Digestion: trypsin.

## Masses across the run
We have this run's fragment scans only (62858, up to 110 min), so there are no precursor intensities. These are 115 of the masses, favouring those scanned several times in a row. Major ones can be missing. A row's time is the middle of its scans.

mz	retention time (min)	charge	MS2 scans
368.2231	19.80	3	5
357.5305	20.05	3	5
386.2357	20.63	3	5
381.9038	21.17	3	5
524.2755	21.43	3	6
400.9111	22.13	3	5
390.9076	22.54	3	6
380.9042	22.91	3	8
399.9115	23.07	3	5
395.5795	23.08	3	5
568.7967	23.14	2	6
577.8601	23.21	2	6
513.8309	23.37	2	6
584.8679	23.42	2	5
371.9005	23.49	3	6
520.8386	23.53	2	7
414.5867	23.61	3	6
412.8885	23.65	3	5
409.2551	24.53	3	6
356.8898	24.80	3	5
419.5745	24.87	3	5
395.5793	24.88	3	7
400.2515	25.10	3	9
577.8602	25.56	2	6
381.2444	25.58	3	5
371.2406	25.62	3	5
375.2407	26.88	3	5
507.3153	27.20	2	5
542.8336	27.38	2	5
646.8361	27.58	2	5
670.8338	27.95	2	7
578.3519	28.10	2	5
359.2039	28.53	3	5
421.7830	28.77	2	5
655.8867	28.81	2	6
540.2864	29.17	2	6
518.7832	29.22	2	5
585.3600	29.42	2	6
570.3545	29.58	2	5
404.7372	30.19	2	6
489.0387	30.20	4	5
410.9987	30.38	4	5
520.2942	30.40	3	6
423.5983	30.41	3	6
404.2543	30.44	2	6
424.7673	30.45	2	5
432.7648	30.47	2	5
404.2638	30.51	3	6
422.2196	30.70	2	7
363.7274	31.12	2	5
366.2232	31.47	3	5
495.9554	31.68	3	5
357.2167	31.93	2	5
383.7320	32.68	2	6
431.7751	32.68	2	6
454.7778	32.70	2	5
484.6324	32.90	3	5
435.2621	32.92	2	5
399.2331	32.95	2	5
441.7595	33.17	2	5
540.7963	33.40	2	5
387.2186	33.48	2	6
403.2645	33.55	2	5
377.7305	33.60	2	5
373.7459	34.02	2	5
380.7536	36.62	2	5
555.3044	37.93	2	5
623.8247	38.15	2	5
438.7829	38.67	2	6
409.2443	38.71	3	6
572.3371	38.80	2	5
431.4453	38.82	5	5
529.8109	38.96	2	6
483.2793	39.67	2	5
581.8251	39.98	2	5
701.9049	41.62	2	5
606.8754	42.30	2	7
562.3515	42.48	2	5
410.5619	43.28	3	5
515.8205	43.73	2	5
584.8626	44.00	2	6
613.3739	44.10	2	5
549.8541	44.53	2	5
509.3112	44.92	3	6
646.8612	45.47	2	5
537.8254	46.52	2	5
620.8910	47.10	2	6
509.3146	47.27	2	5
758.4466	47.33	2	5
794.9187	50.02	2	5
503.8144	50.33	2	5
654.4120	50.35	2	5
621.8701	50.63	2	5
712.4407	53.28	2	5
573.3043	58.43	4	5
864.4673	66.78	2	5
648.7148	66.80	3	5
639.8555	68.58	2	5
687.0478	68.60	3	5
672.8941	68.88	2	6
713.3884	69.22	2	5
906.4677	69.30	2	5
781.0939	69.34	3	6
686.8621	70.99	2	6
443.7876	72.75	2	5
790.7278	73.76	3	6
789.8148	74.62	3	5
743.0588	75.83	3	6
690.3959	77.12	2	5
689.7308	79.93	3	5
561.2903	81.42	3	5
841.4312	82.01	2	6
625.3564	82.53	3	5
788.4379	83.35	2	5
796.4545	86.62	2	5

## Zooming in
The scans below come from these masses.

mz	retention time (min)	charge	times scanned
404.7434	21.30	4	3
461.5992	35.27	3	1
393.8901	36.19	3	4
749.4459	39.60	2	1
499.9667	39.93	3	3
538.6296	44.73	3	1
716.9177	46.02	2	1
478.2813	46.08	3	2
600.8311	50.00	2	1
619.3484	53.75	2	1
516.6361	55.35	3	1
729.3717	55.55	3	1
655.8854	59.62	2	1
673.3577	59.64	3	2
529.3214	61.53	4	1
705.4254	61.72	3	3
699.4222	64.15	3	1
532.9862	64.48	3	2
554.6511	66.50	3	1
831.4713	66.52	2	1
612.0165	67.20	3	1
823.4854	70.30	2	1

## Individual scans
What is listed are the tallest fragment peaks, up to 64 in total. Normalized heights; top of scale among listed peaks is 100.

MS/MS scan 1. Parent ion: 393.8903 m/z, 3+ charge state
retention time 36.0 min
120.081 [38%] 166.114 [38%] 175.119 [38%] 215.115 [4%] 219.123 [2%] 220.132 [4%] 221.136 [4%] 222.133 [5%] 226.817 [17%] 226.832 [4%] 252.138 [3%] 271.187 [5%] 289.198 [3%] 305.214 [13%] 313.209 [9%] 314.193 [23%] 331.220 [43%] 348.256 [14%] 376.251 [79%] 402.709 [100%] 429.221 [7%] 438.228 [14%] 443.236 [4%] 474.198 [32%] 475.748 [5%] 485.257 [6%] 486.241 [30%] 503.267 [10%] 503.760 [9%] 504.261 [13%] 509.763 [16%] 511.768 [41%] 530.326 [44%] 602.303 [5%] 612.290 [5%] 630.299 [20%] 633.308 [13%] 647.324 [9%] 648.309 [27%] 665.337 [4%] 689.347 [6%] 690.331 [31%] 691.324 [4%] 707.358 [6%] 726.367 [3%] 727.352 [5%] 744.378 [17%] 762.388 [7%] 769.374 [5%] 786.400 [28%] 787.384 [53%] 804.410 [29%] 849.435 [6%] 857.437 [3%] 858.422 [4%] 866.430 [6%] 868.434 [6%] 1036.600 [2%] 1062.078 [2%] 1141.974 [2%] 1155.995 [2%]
Fragment annotation: 120.08 (immonium F) | 166.11 (y2^2) | 175.12 (y1) | 215.12 (y3-17^2) | 252.14 (y4^2) | 305.21 (cleaved tag) | 313.21 (y2-18) | 314.19 (y2-17) | 331.22 (y2) | 348.26 (a1) | 376.25 (b1) | 402.71 (y7^2) | 429.22 (y3-17) | 474.20 (internal PGFGD) | 485.26 (y4-18) | 486.24 (y4-17) | 503.27 (y4) | 530.33 (b3) | 630.30 (internal PGFGDR) | 633.31 (y5-17) | 689.35 (y6-18) | 690.33 (y6-17) | 707.36 (y6) | 786.40 (y7-18) | 787.38 (y7-17) | 804.41 (y7) | 849.44 (b6)
Peptide candidates:
1. [+304.2071]-APGFGDRR, probability 99%

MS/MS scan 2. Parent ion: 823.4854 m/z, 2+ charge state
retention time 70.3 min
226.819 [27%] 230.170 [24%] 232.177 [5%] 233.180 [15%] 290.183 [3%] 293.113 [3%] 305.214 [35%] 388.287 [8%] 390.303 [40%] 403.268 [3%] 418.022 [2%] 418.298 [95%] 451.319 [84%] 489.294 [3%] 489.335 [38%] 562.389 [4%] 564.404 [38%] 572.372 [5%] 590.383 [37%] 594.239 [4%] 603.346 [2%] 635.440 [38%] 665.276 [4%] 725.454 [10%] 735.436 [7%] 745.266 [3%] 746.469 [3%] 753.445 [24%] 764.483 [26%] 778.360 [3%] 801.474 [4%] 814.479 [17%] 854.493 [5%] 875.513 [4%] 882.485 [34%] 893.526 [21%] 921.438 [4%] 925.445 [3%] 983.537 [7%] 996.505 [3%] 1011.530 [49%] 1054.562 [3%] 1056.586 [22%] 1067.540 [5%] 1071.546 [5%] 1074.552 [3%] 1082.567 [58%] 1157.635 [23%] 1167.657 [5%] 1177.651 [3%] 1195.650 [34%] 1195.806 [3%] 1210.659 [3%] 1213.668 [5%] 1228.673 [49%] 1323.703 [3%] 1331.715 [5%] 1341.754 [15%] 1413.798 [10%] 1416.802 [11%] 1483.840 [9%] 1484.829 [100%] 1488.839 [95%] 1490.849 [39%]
Fragment annotation: 293.11 (internal YE) | 305.21 (cleaved tag) | 390.30 (a1) | 418.30 (b1) | 451.32 (y1) | 489.34 (b2) | 562.39 (a3) | 564.40 (y2) | 572.37 (b3-18) | 590.38 (b3) | 635.44 (y3) | 725.45 (a4) | 735.44 (b4-18) | 746.47 (y4-18) | 753.45 (b4) | 764.48 (y4) | 814.48 (prec-18^2) | 854.49 (a5) | 875.51 (y5-18) | 882.49 (b5) | 893.53 (y5) | 983.54 (a6) | 1011.53 (b6) | 1056.59 (y6) | 1082.57 (b7) | 1157.64 (y7) | 1167.66 (a8) | 1177.65 (b8-18) | 1195.65 (b8) | 1210.66 (y8-18) | 1228.67 (y8)
Peptide candidates:
1. [+304.2071]-IATYEEALK[+304.2071], probability 99%

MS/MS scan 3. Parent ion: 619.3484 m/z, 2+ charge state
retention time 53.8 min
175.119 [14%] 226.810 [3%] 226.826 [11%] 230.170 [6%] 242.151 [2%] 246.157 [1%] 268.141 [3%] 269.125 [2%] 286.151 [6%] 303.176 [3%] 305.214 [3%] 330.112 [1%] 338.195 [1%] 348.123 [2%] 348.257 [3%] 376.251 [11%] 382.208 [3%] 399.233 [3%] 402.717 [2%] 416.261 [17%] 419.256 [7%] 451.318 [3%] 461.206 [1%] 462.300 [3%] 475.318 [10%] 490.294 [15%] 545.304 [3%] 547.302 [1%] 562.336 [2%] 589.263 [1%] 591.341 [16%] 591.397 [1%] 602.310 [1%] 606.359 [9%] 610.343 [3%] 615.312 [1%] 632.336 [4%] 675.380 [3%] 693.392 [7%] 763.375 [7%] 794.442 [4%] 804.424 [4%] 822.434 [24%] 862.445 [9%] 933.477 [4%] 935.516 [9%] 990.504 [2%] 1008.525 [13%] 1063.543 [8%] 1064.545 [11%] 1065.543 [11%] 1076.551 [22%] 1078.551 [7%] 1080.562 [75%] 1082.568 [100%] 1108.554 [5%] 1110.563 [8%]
Fragment annotation: 175.12 (y1) | 286.15 (y2-17) | 303.18 (y2) | 305.21 (cleaved tag) | 330.11 (internal MSE-18) | 348.12 (internal MSE) | 348.26 (a1) | 376.25 (b1) | 399.23 (y3-17) | 416.26 (y3) | 461.21 (internal MSEL) | 475.32 (b2) | 545.30 (y4) | 606.36 (b3) | 610.34 (prec-18^2) | 615.31 (y5-17) | 632.34 (y5) | 675.38 (b4-18) | 693.39 (b4) | 763.38 (y6) | 794.44 (a5) | 804.42 (b5-18) | 822.43 (b5) | 862.45 (y7) | 935.52 (b6)
Peptide candidates:
1. [+304.2071]-AVMSELQR, probability 99%

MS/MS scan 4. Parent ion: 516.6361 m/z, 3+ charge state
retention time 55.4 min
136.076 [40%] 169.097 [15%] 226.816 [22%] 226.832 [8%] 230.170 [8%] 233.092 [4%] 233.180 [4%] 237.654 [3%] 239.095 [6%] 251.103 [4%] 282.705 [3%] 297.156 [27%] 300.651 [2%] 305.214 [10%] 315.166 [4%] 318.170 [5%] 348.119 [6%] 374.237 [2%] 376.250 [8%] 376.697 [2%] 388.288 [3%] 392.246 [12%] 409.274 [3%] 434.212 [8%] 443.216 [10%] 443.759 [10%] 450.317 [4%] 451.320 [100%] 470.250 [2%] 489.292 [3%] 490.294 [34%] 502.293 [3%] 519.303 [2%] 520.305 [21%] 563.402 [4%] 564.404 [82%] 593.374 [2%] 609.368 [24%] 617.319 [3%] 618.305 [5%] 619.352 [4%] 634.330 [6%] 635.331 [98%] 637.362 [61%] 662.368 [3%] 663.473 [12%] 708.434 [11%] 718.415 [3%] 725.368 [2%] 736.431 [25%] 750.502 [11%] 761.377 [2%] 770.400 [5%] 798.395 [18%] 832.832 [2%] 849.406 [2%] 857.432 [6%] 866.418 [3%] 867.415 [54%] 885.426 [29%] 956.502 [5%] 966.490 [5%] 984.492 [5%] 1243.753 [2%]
Fragment annotation: 136.08 (immonium Y) | 233.09 (internal YS-18) | 251.10 (internal YS) | 282.71 (y2^2) | 305.21 (cleaved tag) | 392.25 (b1) | 451.32 (y1) | 502.29 (b2-18) | 520.31 (b2) | 564.40 (y2) | 617.32 (b3-18) | 618.31 (b3-17) | 635.33 (b3) | 663.47 (y3) | 750.50 (y4) | 770.40 (a4) | 798.40 (b4) | 857.43 (a5) | 867.42 (b5-18) | 885.43 (b5) | 956.50 (a6) | 966.49 (b6-18) | 984.49 (b6)
Peptide candidates:
1. [+304.2071]-SQDYSVIK[+304.2071], probability 99%

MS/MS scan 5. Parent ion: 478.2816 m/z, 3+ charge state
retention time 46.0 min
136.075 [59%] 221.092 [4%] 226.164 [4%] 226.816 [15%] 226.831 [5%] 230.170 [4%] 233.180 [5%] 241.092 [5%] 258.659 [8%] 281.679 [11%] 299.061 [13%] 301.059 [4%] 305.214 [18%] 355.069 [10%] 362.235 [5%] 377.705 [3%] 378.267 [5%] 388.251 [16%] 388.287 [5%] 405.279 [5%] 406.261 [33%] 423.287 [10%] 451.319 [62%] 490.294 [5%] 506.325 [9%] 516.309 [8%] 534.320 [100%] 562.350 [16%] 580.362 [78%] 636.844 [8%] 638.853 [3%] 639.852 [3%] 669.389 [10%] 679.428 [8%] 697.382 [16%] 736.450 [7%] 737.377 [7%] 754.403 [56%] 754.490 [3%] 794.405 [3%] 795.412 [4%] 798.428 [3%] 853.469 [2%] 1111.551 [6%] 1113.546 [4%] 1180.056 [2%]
Fragment annotation: 136.08 (immonium Y) | 221.09 (internal YG) | 226.16 (y1^2) | 281.68 (y2-18^2) | 305.21 (cleaved tag) | 378.27 (a1) | 406.26 (b1) | 451.32 (y1) | 506.33 (a2) | 516.31 (b2-18) | 534.32 (b2) | 562.35 (y2-18) | 580.36 (y2) | 669.39 (a3) | 679.43 (y3) | 697.38 (b3) | 736.45 (y4) | 737.38 (b4-17) | 754.40 (b4) | 853.47 (b5)
Peptide candidates:
1. [+304.2071]-TQYGVEK[+304.2071], probability 99%

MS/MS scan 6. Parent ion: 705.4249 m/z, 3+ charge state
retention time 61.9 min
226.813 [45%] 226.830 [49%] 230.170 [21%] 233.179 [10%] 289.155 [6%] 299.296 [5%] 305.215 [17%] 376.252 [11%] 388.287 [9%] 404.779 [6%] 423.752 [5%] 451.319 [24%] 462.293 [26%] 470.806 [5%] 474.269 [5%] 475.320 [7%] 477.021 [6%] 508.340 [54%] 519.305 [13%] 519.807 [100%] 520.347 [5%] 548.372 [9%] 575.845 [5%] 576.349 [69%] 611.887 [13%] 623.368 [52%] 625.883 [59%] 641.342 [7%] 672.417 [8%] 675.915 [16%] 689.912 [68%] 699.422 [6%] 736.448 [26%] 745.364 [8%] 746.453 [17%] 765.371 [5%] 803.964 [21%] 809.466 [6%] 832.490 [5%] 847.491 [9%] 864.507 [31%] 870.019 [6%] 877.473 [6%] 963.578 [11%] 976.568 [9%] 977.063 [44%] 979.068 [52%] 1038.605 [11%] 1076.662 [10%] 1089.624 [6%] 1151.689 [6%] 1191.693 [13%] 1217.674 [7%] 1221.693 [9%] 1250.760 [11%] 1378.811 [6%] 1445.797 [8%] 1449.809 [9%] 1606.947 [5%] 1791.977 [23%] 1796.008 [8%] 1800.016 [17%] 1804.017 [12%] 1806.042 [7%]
Fragment annotation: 305.22 (cleaved tag) | 376.25 (b1) | 404.78 (b2^2) | 423.75 (y5-18^2) | 451.32 (y1) | 462.29 (b3^2) | 508.34 (y2) | 519.81 (b4^2) | 576.35 (b5^2) | 623.37 (y3) | 625.88 (b6^2) | 689.91 (b7^2) | 699.42 (prec-18^3) | 736.45 (y4) | 746.45 (b8^2) | 803.96 (b9^2) | 847.49 (y5-17) | 864.51 (y5) | 870.02 (y10^2) | 963.58 (y6) | 1038.61 (b4) | 1076.66 (y7) | 1151.69 (b5) | 1191.69 (y8) | 1250.76 (b6) | 1378.81 (b7)
Peptide candidates:
1. [+304.2071]-AK[+304.2071]DDLVQIDGK[+304.2071], probability 99%

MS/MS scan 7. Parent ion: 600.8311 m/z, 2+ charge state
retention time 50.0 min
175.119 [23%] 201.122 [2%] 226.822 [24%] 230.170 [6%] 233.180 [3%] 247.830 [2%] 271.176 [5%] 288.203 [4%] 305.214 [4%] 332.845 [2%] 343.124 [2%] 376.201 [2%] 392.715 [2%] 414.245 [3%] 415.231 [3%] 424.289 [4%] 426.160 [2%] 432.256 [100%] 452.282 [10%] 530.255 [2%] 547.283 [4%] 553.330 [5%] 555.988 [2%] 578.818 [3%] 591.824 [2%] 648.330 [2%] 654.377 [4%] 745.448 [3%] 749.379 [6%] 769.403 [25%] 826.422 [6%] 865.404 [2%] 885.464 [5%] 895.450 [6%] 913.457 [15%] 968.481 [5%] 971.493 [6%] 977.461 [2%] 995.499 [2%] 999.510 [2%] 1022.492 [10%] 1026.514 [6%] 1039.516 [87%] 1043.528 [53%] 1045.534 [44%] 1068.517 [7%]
Fragment annotation: 175.12 (y1) | 201.12 (internal SI) | 271.18 (y2-17) | 288.20 (y2) | 305.21 (cleaved tag) | 414.25 (y4-18) | 415.23 (y4-17) | 424.29 (a1) | 432.26 (y4) | 452.28 (b1) | 530.26 (y5-17) | 547.28 (y5) | 553.33 (b2) | 591.82 (prec-18^2) | 648.33 (y6) | 654.38 (b3) | 749.38 (y7) | 769.40 (b4) | 826.42 (b5) | 885.46 (a6) | 895.45 (b6-18) | 913.46 (b6)
Peptide candidates:
1. [+304.2071]-FTTDGSIR, probability 99%

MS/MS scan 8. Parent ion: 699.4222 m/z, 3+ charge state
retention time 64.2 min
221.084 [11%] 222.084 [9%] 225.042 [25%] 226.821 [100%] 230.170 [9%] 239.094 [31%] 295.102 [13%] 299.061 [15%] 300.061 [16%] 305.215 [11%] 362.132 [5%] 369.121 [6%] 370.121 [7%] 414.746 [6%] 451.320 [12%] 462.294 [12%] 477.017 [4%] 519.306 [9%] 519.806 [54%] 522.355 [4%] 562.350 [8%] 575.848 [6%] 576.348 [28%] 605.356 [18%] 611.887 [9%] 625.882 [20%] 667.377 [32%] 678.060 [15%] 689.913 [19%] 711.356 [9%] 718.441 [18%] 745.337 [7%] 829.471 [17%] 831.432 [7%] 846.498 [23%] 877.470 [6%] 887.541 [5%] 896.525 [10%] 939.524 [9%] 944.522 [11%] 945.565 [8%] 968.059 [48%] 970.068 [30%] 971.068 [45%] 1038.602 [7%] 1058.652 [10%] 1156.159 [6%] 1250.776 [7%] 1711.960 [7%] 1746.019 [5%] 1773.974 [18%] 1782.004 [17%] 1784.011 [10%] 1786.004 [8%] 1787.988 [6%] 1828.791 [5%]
Against scan 6, this peptide measures about 18.01 Da lighter. Shared peaks include that scan's b3^2, b4, b4^2, b5^2, b6^2, b7^2 and y1. Moved by the same mass: that scan's y3 to 605.36, y4 to 718.44, y5 to 846.50, y6 to 945.57, y7 to 1058.65.
Fragment annotation: 305.22 (cleaved tag) | 414.75 (y5-18^2) | 451.32 (y1) | 462.29 (b3^2) | 519.81 (b4^2) | 576.35 (b5^2) | 605.36 (y3) | 625.88 (b6^2) | 689.91 (b7^2) | 718.44 (y4) | 829.47 (y5-17) | 846.50 (y5) | 945.57 (y6) | 1038.60 (b4) | 1058.65 (y7)
Peptide candidates:
1. [+304.2071]-AK[+304.2071]DDLVQID[-18.0106]GK[+304.2071], probability 90%

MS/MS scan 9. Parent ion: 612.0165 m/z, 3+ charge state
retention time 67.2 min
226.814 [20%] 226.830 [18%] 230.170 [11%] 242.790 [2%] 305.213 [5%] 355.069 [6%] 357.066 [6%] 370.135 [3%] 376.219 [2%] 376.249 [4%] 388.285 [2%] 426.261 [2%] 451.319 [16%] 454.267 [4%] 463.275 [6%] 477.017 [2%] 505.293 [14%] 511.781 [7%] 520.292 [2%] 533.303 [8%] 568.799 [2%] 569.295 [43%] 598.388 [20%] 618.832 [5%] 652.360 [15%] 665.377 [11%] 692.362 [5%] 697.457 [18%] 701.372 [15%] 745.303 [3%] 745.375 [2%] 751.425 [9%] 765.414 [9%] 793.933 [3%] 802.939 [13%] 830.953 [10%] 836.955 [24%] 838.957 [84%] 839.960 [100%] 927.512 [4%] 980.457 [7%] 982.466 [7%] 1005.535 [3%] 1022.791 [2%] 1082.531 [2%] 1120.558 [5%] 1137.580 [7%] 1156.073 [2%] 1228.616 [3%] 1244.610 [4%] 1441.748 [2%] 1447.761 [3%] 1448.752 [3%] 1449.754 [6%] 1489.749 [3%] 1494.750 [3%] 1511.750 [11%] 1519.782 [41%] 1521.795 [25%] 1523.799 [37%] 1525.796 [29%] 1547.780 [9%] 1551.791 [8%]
Fragment annotation: 305.21 (cleaved tag) | 376.25 (b1) | 451.32 (y1) | 454.27 (b5^2) | 505.29 (b2) | 511.78 (b6^2) | 533.30 (y6-18^2) | 569.30 (b7^2) | 598.39 (y2) | 618.83 (b8^2) | 652.36 (b3) | 665.38 (y8^2) | 692.36 (b9^2) | 697.46 (y3) | 751.43 (b4) | 927.51 (y5) | 1005.54 (b6-17) | 1120.56 (b7-17) | 1137.58 (b7) | 1441.75 (y9-17)
Peptide candidates:
1. [+304.2071]-AEFVRDDVFK[+304.2071], probability 99%

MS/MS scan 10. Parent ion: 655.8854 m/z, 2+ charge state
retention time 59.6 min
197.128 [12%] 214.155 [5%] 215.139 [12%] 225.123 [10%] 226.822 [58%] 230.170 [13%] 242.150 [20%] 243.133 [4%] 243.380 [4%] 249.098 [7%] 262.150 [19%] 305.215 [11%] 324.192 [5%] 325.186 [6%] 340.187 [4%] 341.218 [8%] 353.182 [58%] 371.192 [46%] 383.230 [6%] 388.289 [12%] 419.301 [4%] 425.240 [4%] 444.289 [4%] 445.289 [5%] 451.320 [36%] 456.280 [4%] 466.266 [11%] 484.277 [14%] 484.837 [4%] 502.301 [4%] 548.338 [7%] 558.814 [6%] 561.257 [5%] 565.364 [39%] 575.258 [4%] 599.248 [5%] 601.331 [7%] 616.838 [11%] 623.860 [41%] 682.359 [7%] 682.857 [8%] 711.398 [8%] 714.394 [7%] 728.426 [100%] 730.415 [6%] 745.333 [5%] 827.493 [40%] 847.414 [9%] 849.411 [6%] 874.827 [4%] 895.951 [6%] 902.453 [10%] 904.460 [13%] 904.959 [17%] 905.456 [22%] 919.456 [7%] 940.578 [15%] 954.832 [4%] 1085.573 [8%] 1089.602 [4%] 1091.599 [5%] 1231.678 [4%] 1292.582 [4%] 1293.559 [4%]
Fragment annotation: 214.16 (internal LQ-28) | 215.14 (a2) | 225.12 (b2-18) | 242.15 (internal LQ) | 243.13 (b2) | 305.22 (cleaved tag) | 341.22 (internal QLV) | 353.18 (b3-18) | 371.19 (b3) | 451.32 (y1) | 456.28 (a4) | 466.27 (b4-18) | 484.28 (b4) | 548.34 (y2-17) | 565.36 (y2) | 711.40 (y3-17) | 728.43 (y3) | 827.49 (y4) | 940.58 (y5)
Peptide candidates:
1. ELQLVYNK[+304.2071], probability 99%

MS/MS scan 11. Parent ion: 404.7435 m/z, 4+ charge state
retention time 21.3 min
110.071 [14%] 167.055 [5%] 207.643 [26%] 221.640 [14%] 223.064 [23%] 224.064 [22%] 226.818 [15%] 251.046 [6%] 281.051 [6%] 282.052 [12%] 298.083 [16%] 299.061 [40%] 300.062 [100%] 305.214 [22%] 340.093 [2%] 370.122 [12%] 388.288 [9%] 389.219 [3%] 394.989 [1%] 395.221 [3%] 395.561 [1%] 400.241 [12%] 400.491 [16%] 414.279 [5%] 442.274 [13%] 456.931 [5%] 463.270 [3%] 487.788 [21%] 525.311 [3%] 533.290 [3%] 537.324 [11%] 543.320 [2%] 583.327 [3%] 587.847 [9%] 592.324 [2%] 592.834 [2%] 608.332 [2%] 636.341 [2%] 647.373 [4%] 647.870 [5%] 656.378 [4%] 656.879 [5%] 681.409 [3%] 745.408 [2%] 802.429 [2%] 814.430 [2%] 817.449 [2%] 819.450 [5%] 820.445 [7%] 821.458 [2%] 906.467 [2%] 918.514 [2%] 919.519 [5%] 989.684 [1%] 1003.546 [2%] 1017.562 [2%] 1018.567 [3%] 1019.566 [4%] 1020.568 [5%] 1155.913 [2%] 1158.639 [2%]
Fragment annotation: 110.07 (immonium H) | 221.64 (b1^2) | 305.21 (cleaved tag) | 389.22 (b7^3) | 400.24 (prec-18^4) | 400.49 (prec-17^4) | 414.28 (a1) | 442.27 (b1) | 487.79 (y5^2) | 525.31 (b2-18) | 537.32 (y6^2) | 543.32 (b2) | 583.33 (b7^2) | 587.85 (y7^2) | 681.41 (y3) | 918.51 (b5-17)
Peptide candidates:
1. [+304.2071]-HTVHRETK[+304.2071], probability 98%

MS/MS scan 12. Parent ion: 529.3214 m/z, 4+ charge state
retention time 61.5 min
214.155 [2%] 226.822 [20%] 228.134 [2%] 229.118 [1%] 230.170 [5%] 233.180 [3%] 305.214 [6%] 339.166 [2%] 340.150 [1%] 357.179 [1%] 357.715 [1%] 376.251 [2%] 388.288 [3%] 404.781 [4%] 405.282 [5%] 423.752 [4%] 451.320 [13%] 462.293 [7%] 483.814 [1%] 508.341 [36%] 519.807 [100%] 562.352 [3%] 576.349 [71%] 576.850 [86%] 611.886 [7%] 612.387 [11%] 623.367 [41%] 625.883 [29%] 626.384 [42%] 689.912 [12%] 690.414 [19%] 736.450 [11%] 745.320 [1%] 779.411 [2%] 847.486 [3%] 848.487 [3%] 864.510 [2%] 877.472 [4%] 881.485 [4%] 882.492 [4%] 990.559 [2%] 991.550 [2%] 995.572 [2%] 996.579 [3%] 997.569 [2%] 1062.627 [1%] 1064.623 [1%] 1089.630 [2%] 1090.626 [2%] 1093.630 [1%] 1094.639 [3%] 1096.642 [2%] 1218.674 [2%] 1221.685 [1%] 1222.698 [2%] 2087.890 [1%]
The same neutral mass as scan 6, at another charge and at about the same time. Shared peaks include scan 6's b5^2, b6^2, b7^2, y1, y2, y3, y4 and y5.
Fragment annotation: 228.13 (internal VQ) | 229.12 (internal DL) | 305.21 (cleaved tag) | 357.18 (internal QID) | 376.25 (b1) | 404.78 (b2^2) | 423.75 (y5-18^2) | 451.32 (y1) | 462.29 (b3^2) | 508.34 (y2) | 519.81 (b4^2) | 576.35 (b5^2) | 576.85 (b5^2 M+1) | 623.37 (y3) | 625.88 (b6^2) | 626.38 (b6^2 M+1) | 689.91 (b7^2) | 690.41 (b7^2 M+1) | 736.45 (y4) | 847.49 (y5-17) | 864.51 (y5)
Peptide candidates:
1. [+304.2071]-AK[+304.2071]DDLVQIDGK[+304.2071], probability 99%

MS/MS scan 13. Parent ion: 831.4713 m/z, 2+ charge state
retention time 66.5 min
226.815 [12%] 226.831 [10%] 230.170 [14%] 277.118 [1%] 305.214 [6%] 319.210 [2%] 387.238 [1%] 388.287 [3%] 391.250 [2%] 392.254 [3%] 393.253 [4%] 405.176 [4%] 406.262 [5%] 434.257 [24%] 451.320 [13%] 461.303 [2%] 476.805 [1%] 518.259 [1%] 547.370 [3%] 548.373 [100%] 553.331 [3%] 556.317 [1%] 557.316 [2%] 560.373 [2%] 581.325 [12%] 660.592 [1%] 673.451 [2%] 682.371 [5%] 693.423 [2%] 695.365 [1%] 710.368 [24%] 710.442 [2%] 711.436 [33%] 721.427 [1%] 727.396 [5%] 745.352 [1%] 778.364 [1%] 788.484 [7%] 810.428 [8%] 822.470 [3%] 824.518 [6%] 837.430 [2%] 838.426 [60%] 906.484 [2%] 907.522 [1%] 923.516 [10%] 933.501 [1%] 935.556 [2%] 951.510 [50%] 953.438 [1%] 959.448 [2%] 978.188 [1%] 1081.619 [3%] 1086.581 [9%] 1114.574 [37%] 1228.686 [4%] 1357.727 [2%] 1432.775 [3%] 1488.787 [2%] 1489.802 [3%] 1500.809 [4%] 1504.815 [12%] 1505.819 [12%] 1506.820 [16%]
Fragment annotation: 277.12 (internal FE) | 305.21 (cleaved tag) | 405.18 (internal FEQ) | 406.26 (a1) | 434.26 (b1) | 451.32 (y1) | 518.26 (internal FEQI) | 548.37 (y2) | 553.33 (a2) | 581.33 (b2) | 682.37 (a3) | 693.42 (y3-18) | 710.37 (b3) | 711.44 (y3) | 810.43 (a4) | 822.47 (prec-18^2) | 824.52 (y4) | 838.43 (b4) | 923.52 (a5) | 933.50 (b5-18) | 935.56 (y5-17) | 951.51 (b5) | 1081.62 (y6) | 1086.58 (a6) | 1114.57 (b6) | 1228.69 (y7)
Peptide candidates:
1. [+304.2071]-EFEQIYPK[+304.2071], probability 99%

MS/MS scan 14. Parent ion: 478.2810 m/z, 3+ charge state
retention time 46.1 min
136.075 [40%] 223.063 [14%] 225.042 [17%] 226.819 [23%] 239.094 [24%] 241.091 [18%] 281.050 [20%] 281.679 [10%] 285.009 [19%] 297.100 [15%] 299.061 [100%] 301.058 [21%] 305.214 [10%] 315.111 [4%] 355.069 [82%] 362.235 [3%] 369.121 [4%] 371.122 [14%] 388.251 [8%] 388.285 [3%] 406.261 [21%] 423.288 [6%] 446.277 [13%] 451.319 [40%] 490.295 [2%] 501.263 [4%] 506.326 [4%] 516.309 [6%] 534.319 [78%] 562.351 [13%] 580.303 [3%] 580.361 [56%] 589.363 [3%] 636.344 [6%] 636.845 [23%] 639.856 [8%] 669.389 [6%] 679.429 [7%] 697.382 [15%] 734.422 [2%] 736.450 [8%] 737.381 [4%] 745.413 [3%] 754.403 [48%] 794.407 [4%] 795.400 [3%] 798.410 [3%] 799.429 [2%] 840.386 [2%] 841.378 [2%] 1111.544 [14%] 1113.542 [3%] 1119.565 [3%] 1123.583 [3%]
The same precursor as scan 5 and at about the same time. Shared peaks include scan 5's b1, b2, b3, b4, y1, y2, y3 and y4.
Fragment annotation: 136.08 (immonium Y) | 281.68 (y2-18^2) | 305.21 (cleaved tag) | 406.26 (b1) | 451.32 (y1) | 506.33 (a2) | 516.31 (b2-18) | 534.32 (b2) | 562.35 (y2-18) | 580.36 (y2) | 669.39 (a3) | 679.43 (y3) | 697.38 (b3) | 736.45 (y4) | 737.38 (b4-17) | 754.40 (b4)
Peptide candidates:
1. [+304.2071]-TQYGVEK[+304.2071], probability 99%

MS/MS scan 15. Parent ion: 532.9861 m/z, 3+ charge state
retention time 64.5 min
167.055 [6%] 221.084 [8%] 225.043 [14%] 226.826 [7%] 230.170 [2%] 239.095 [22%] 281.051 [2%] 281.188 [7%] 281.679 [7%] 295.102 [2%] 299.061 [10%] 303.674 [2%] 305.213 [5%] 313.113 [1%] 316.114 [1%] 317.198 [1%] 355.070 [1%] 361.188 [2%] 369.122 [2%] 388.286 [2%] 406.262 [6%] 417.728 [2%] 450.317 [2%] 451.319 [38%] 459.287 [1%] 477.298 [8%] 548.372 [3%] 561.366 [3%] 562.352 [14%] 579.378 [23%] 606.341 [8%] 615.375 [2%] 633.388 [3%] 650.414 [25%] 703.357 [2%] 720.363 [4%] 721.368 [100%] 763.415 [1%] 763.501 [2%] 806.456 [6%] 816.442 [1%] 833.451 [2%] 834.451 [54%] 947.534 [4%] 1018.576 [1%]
Fragment annotation: 281.68 (y2-17^2) | 305.21 (cleaved tag) | 316.11 (internal AED) | 317.20 (y3-17^2) | 406.26 (b1) | 451.32 (y1) | 459.29 (b2-18) | 477.30 (b2) | 561.37 (y2-18) | 562.35 (y2-17) | 579.38 (y2) | 606.34 (b3) | 633.39 (y3-17) | 650.41 (y3) | 703.36 (b4-18) | 721.37 (b4) | 763.50 (y4) | 806.46 (a5) | 816.44 (b5-18) | 834.45 (b5) | 947.53 (b6) | 1018.58 (b7)
Peptide candidates:
1. [+304.2071]-TAEDLLAQK[+304.2071], probability 99%

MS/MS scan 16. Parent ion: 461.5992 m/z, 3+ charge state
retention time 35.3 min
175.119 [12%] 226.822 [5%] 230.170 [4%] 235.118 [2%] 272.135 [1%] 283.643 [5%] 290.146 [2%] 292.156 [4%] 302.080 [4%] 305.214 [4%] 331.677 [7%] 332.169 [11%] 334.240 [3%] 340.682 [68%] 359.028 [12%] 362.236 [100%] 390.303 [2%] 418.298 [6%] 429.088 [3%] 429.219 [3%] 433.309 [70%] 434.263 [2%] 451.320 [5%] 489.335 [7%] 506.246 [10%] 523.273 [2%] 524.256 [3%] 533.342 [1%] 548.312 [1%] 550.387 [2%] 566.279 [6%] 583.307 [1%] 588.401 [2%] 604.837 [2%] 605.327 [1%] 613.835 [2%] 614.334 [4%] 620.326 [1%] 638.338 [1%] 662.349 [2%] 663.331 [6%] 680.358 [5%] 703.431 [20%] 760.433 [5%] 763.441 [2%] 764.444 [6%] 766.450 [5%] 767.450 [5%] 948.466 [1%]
Fragment annotation: 175.12 (y1) | 272.14 (y2-18) | 283.64 (y4-17^2) | 290.15 (y2) | 292.16 (y4^2) | 305.21 (cleaved tag) | 331.68 (y5-18^2) | 332.17 (y5-17^2) | 340.68 (y5^2) | 390.30 (a1) | 418.30 (b1) | 429.22 (y3-17) | 489.34 (b2) | 506.25 (internal DPHR) | 566.28 (y4-17) | 583.31 (y4) | 588.40 (b3) | 604.84 (b8^2) | 662.35 (y5-18) | 663.33 (y5-17) | 680.36 (y5) | 703.43 (b4) | 948.47 (y8-17)
Peptide candidates:
1. [+304.2071]-LAVDPHRDR, probability 99%

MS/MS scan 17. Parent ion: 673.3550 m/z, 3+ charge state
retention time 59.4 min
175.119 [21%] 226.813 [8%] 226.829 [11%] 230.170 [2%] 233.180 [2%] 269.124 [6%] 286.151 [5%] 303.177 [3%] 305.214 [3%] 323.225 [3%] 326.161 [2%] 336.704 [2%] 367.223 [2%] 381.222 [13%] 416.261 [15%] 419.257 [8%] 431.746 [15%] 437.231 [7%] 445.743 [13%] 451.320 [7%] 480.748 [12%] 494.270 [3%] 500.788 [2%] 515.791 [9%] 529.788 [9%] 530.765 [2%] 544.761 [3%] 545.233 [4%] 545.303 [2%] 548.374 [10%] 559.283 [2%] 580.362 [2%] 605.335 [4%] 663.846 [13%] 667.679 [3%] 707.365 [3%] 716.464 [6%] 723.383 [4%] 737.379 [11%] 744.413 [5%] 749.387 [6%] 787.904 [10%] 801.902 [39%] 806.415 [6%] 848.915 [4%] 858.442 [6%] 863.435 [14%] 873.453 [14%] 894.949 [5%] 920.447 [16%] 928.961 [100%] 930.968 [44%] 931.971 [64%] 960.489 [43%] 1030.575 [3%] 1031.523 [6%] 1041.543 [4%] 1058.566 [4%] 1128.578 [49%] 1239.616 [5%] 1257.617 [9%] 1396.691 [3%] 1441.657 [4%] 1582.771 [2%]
Fragment annotation: 175.12 (y1) | 269.12 (internal PGGG) | 286.15 (y2-17) | 303.18 (y2) | 305.21 (cleaved tag) | 381.22 (b3^2) | 416.26 (y3) | 419.26 (b1) | 437.23 (b4-17^2) | 445.74 (b4^2) | 480.75 (y9^2) | 494.27 (b5^2) | 529.79 (b6^2) | 545.23 (internal PGGGFE) | 545.30 (y4) | 605.34 (b2) | 663.85 (b10^2) | 667.68 (prec-17^3) | 707.37 (y13^2) | 737.38 (b11^2) | 744.41 (b3-17) | 749.39 (y6) | 801.90 (b12^2) | 806.42 (y7) | 858.44 (b13^2) | 863.44 (y8) | 873.45 (b4-17) | 960.49 (y9) | 1030.58 (a6) | 1031.52 (y10) | 1041.54 (b6-17) | 1058.57 (b6) | 1128.58 (y11) | 1239.62 (y12-18) | 1257.62 (y12) | 1396.69 (y13-17) | 1582.77 (y14-17)
Peptide candidates:
1. [+304.2071]-NWREPAPGGGFELQR, probability 99%

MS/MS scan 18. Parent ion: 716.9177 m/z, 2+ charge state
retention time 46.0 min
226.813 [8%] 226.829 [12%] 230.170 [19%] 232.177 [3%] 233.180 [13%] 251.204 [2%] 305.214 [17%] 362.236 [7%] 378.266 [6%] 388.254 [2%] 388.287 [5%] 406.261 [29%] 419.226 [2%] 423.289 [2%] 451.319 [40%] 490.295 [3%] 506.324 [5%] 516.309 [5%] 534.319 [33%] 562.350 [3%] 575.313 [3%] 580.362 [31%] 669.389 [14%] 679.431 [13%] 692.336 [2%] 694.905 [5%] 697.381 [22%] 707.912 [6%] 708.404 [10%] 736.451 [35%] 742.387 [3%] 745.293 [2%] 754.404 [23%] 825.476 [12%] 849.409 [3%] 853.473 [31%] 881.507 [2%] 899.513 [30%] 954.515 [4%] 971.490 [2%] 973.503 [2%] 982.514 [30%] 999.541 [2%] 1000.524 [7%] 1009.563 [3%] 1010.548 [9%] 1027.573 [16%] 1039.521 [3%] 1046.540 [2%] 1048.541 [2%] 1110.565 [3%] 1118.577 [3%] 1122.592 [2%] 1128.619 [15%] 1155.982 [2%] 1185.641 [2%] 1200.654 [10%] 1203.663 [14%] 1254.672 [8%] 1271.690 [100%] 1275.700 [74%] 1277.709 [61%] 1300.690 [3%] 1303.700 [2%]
Same neutral mass as scan 14, in a different charge state and at about the same time. Shared peaks include scan 14's b1, b2, b3, b4, y1, y2, y3 and y4.
Fragment annotation: 305.21 (cleaved tag) | 378.27 (a1) | 406.26 (b1) | 451.32 (y1) | 506.32 (a2) | 516.31 (b2-18) | 534.32 (b2) | 562.35 (y2-18) | 580.36 (y2) | 669.39 (a3) | 679.43 (y3) | 697.38 (b3) | 707.91 (prec-18^2) | 708.40 (prec-17^2) | 736.45 (y4) | 754.40 (b4) | 825.48 (a5) | 853.47 (b5) | 881.51 (y5-18) | 899.51 (y5) | 954.52 (a6) | 982.51 (b6) | 1009.56 (y6-18) | 1010.55 (y6-17) | 1027.57 (y6)
Peptide candidates:
1. [+304.2071]-TQYGVEK[+304.2071], probability 99%

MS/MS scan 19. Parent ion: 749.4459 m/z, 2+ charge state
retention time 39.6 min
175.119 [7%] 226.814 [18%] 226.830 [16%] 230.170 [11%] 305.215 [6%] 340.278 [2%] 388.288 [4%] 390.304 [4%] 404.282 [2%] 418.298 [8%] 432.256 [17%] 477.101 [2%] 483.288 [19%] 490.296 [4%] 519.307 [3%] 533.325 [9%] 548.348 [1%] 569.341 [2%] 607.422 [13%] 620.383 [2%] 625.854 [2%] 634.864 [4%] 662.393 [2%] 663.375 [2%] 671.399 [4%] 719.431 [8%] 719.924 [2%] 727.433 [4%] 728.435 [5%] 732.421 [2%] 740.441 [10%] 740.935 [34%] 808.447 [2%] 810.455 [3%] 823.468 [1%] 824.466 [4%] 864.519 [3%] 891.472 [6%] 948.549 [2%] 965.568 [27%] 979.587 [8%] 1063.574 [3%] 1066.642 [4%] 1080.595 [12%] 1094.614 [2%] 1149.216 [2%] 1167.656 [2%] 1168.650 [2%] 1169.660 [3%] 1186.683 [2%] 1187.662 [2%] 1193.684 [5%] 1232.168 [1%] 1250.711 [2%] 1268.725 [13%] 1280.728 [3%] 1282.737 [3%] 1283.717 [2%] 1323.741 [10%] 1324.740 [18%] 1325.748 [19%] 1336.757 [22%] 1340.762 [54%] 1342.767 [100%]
Fragment annotation: 175.12 (y1) | 305.22 (cleaved tag) | 390.30 (a1) | 418.30 (b1) | 483.29 (y6^2) | 533.33 (b2) | 607.42 (y2) | 662.39 (b7^2) | 719.43 (y3-17) | 740.44 (prec-18^2) | 740.94 (prec-17^2) | 864.52 (y5) | 891.47 (b6) | 948.55 (y6-17) | 965.57 (y6) | 1063.57 (y7-17) | 1080.60 (y7)
Peptide candidates:
1. [+304.2071]-IDTGAEK[+304.2071]R, probability 95%

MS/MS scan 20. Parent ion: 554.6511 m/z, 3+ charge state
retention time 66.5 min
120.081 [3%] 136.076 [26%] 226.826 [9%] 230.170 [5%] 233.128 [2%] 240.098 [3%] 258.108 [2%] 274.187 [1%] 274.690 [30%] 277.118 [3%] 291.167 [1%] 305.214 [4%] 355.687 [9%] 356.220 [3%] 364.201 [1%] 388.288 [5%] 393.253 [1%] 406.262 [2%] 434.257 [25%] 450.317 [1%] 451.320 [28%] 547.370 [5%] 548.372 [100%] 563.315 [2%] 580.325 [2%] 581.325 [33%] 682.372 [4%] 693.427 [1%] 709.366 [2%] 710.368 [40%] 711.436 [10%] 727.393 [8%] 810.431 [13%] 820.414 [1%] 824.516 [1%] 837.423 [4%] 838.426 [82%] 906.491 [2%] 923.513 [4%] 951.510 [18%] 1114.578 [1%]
Same neutral mass as scan 13, in a different charge state and at about the same time. Shared peaks include that scan's b3, b4, b5, b6, y1, y2, y3 and y4.
Fragment annotation: 120.08 (immonium F) | 136.08 (immonium Y) | 240.10 (internal EQ-18) | 258.11 (internal EQ) | 274.69 (y2^2) | 277.12 (internal FE) | 305.21 (cleaved tag) | 356.22 (y3^2) | 406.26 (a1) | 434.26 (b1) | 451.32 (y1) | 548.37 (y2) | 563.32 (b2-18) | 581.33 (b2) | 682.37 (a3) | 693.43 (y3-18) | 710.37 (b3) | 711.44 (y3) | 810.43 (a4) | 820.41 (b4-18) | 824.52 (y4) | 838.43 (b4) | 923.51 (a5) | 951.51 (b5) | 1114.58 (b6)
Peptide candidates:
1. [+304.2071]-EFEQIYPK[+304.2071], probability 99%

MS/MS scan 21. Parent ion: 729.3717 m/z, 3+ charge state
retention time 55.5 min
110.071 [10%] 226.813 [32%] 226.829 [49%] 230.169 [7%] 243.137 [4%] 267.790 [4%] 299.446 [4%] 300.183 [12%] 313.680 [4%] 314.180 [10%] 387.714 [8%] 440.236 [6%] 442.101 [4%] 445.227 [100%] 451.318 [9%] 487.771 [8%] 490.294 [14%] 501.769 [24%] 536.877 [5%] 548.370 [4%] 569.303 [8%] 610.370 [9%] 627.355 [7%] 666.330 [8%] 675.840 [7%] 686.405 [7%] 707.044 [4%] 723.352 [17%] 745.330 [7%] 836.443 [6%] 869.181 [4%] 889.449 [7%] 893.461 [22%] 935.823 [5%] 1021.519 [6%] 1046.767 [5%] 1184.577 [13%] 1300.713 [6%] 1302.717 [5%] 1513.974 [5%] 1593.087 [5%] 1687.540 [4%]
Fragment annotation: 110.07 (immonium H) | 314.18 (b3^2) | 387.71 (b4^2) | 440.24 (y4) | 445.23 (b5^2) | 490.29 (b2) | 501.77 (b6^2) | 627.36 (b3) | 666.33 (y6) | 675.84 (b9^2) | 723.35 (y7) | 836.44 (y8) | 889.45 (b5) | 893.46 (y9) | 1021.52 (y10) | 1184.58 (y11)
Peptide candidates:
1. [+304.2071]-GQHFDIYQGIGPEAGHR, probability 99%

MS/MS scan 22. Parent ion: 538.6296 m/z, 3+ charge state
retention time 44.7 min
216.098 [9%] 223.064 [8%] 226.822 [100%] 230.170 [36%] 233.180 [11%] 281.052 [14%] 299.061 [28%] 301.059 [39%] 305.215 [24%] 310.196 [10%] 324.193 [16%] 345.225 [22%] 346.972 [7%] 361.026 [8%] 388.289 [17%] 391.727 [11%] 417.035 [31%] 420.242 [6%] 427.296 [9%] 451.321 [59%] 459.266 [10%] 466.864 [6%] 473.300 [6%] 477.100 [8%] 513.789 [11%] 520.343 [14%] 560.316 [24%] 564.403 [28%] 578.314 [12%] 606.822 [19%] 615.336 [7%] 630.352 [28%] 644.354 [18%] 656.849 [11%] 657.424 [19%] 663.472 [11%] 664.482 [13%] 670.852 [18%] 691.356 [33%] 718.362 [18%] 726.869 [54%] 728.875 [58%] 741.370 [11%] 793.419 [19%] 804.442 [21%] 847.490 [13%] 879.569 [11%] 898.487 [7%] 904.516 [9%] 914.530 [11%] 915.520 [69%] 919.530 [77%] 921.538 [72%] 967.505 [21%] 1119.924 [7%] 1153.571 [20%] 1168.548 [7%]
Fragment annotation: 305.22 (cleaved tag) | 324.19 (b3^2) | 459.27 (y4) | 560.32 (y5) | 578.31 (b7^2) | 606.82 (b8^2) | 630.35 (b3-17) | 670.85 (b9^2) | 691.36 (y6) | 793.42 (b4-17) | 804.44 (y7) | 967.51 (y8) | 1153.57 (y10)
Peptide candidates:
1. [+304.2071]-RGEYIMTGQVR, probability 99%

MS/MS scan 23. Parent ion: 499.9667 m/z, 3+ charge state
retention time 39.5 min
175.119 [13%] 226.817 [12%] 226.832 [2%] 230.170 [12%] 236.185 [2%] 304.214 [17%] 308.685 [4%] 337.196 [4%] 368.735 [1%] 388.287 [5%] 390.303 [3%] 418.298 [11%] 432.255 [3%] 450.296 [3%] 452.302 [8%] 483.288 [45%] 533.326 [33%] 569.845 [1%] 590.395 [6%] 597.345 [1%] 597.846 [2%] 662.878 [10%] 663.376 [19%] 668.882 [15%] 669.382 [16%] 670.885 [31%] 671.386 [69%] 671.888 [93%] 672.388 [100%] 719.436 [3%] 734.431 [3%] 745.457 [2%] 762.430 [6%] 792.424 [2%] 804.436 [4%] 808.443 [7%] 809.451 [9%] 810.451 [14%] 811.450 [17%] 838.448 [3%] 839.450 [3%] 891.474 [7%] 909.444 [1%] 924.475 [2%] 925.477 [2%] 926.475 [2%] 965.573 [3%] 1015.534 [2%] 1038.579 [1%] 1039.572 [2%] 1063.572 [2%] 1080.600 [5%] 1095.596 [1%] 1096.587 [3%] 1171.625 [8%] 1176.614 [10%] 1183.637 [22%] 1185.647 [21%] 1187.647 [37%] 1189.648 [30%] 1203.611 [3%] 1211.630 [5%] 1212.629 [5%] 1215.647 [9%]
Same neutral mass as scan 19, in a different charge state and at about the same time. Shared peaks include scan 19's b1, b2, b6, y1, y6, y6^2 and y7.
Fragment annotation: 175.12 (y1) | 304.21 (y2^2) | 368.74 (y3^2) | 390.30 (a1) | 418.30 (b1) | 483.29 (y6^2) | 533.33 (b2) | 590.40 (y2-17) | 719.44 (y3-17) | 734.43 (a5) | 762.43 (b5) | 891.47 (b6) | 965.57 (y6) | 1063.57 (y7-17) | 1080.60 (y7)
Peptide candidates:
1. [+304.2071]-IDTGAEK[+304.2071]R, probability 98%

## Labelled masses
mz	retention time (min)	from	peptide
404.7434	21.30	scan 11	[+304.2071]-HTVHRETK[+304.2071]
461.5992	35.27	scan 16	[+304.2071]-LAVDPHRDR
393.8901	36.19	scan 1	[+304.2071]-APGFGDRR
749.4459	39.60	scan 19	[+304.2071]-IDTGAEK[+304.2071]R
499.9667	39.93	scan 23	[+304.2071]-IDTGAEK[+304.2071]R
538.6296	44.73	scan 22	[+304.2071]-RGEYIMTGQVR
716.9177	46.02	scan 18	[+304.2071]-TQYGVEK[+304.2071]
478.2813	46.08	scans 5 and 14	[+304.2071]-TQYGVEK[+304.2071]
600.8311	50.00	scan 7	[+304.2071]-FTTDGSIR
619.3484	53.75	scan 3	[+304.2071]-AVMSELQR
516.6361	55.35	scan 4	[+304.2071]-SQDYSVIK[+304.2071]
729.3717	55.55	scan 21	[+304.2071]-GQHFDIYQGIGPEAGHR
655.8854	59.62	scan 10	ELQLVYNK[+304.2071]
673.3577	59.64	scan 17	[+304.2071]-NWREPAPGGGFELQR
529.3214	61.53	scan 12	[+304.2071]-AK[+304.2071]DDLVQIDGK[+304.2071]
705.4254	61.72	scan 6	[+304.2071]-AK[+304.2071]DDLVQIDGK[+304.2071]
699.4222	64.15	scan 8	[+304.2071]-AK[+304.2071]DDLVQID[-18.0106]GK[+304.2071]
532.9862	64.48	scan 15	[+304.2071]-TAEDLLAQK[+304.2071]
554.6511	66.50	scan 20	[+304.2071]-EFEQIYPK[+304.2071]
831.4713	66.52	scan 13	[+304.2071]-EFEQIYPK[+304.2071]
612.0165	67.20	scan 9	[+304.2071]-AEFVRDDVFK[+304.2071]
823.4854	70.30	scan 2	[+304.2071]-IATYEEALK[+304.2071]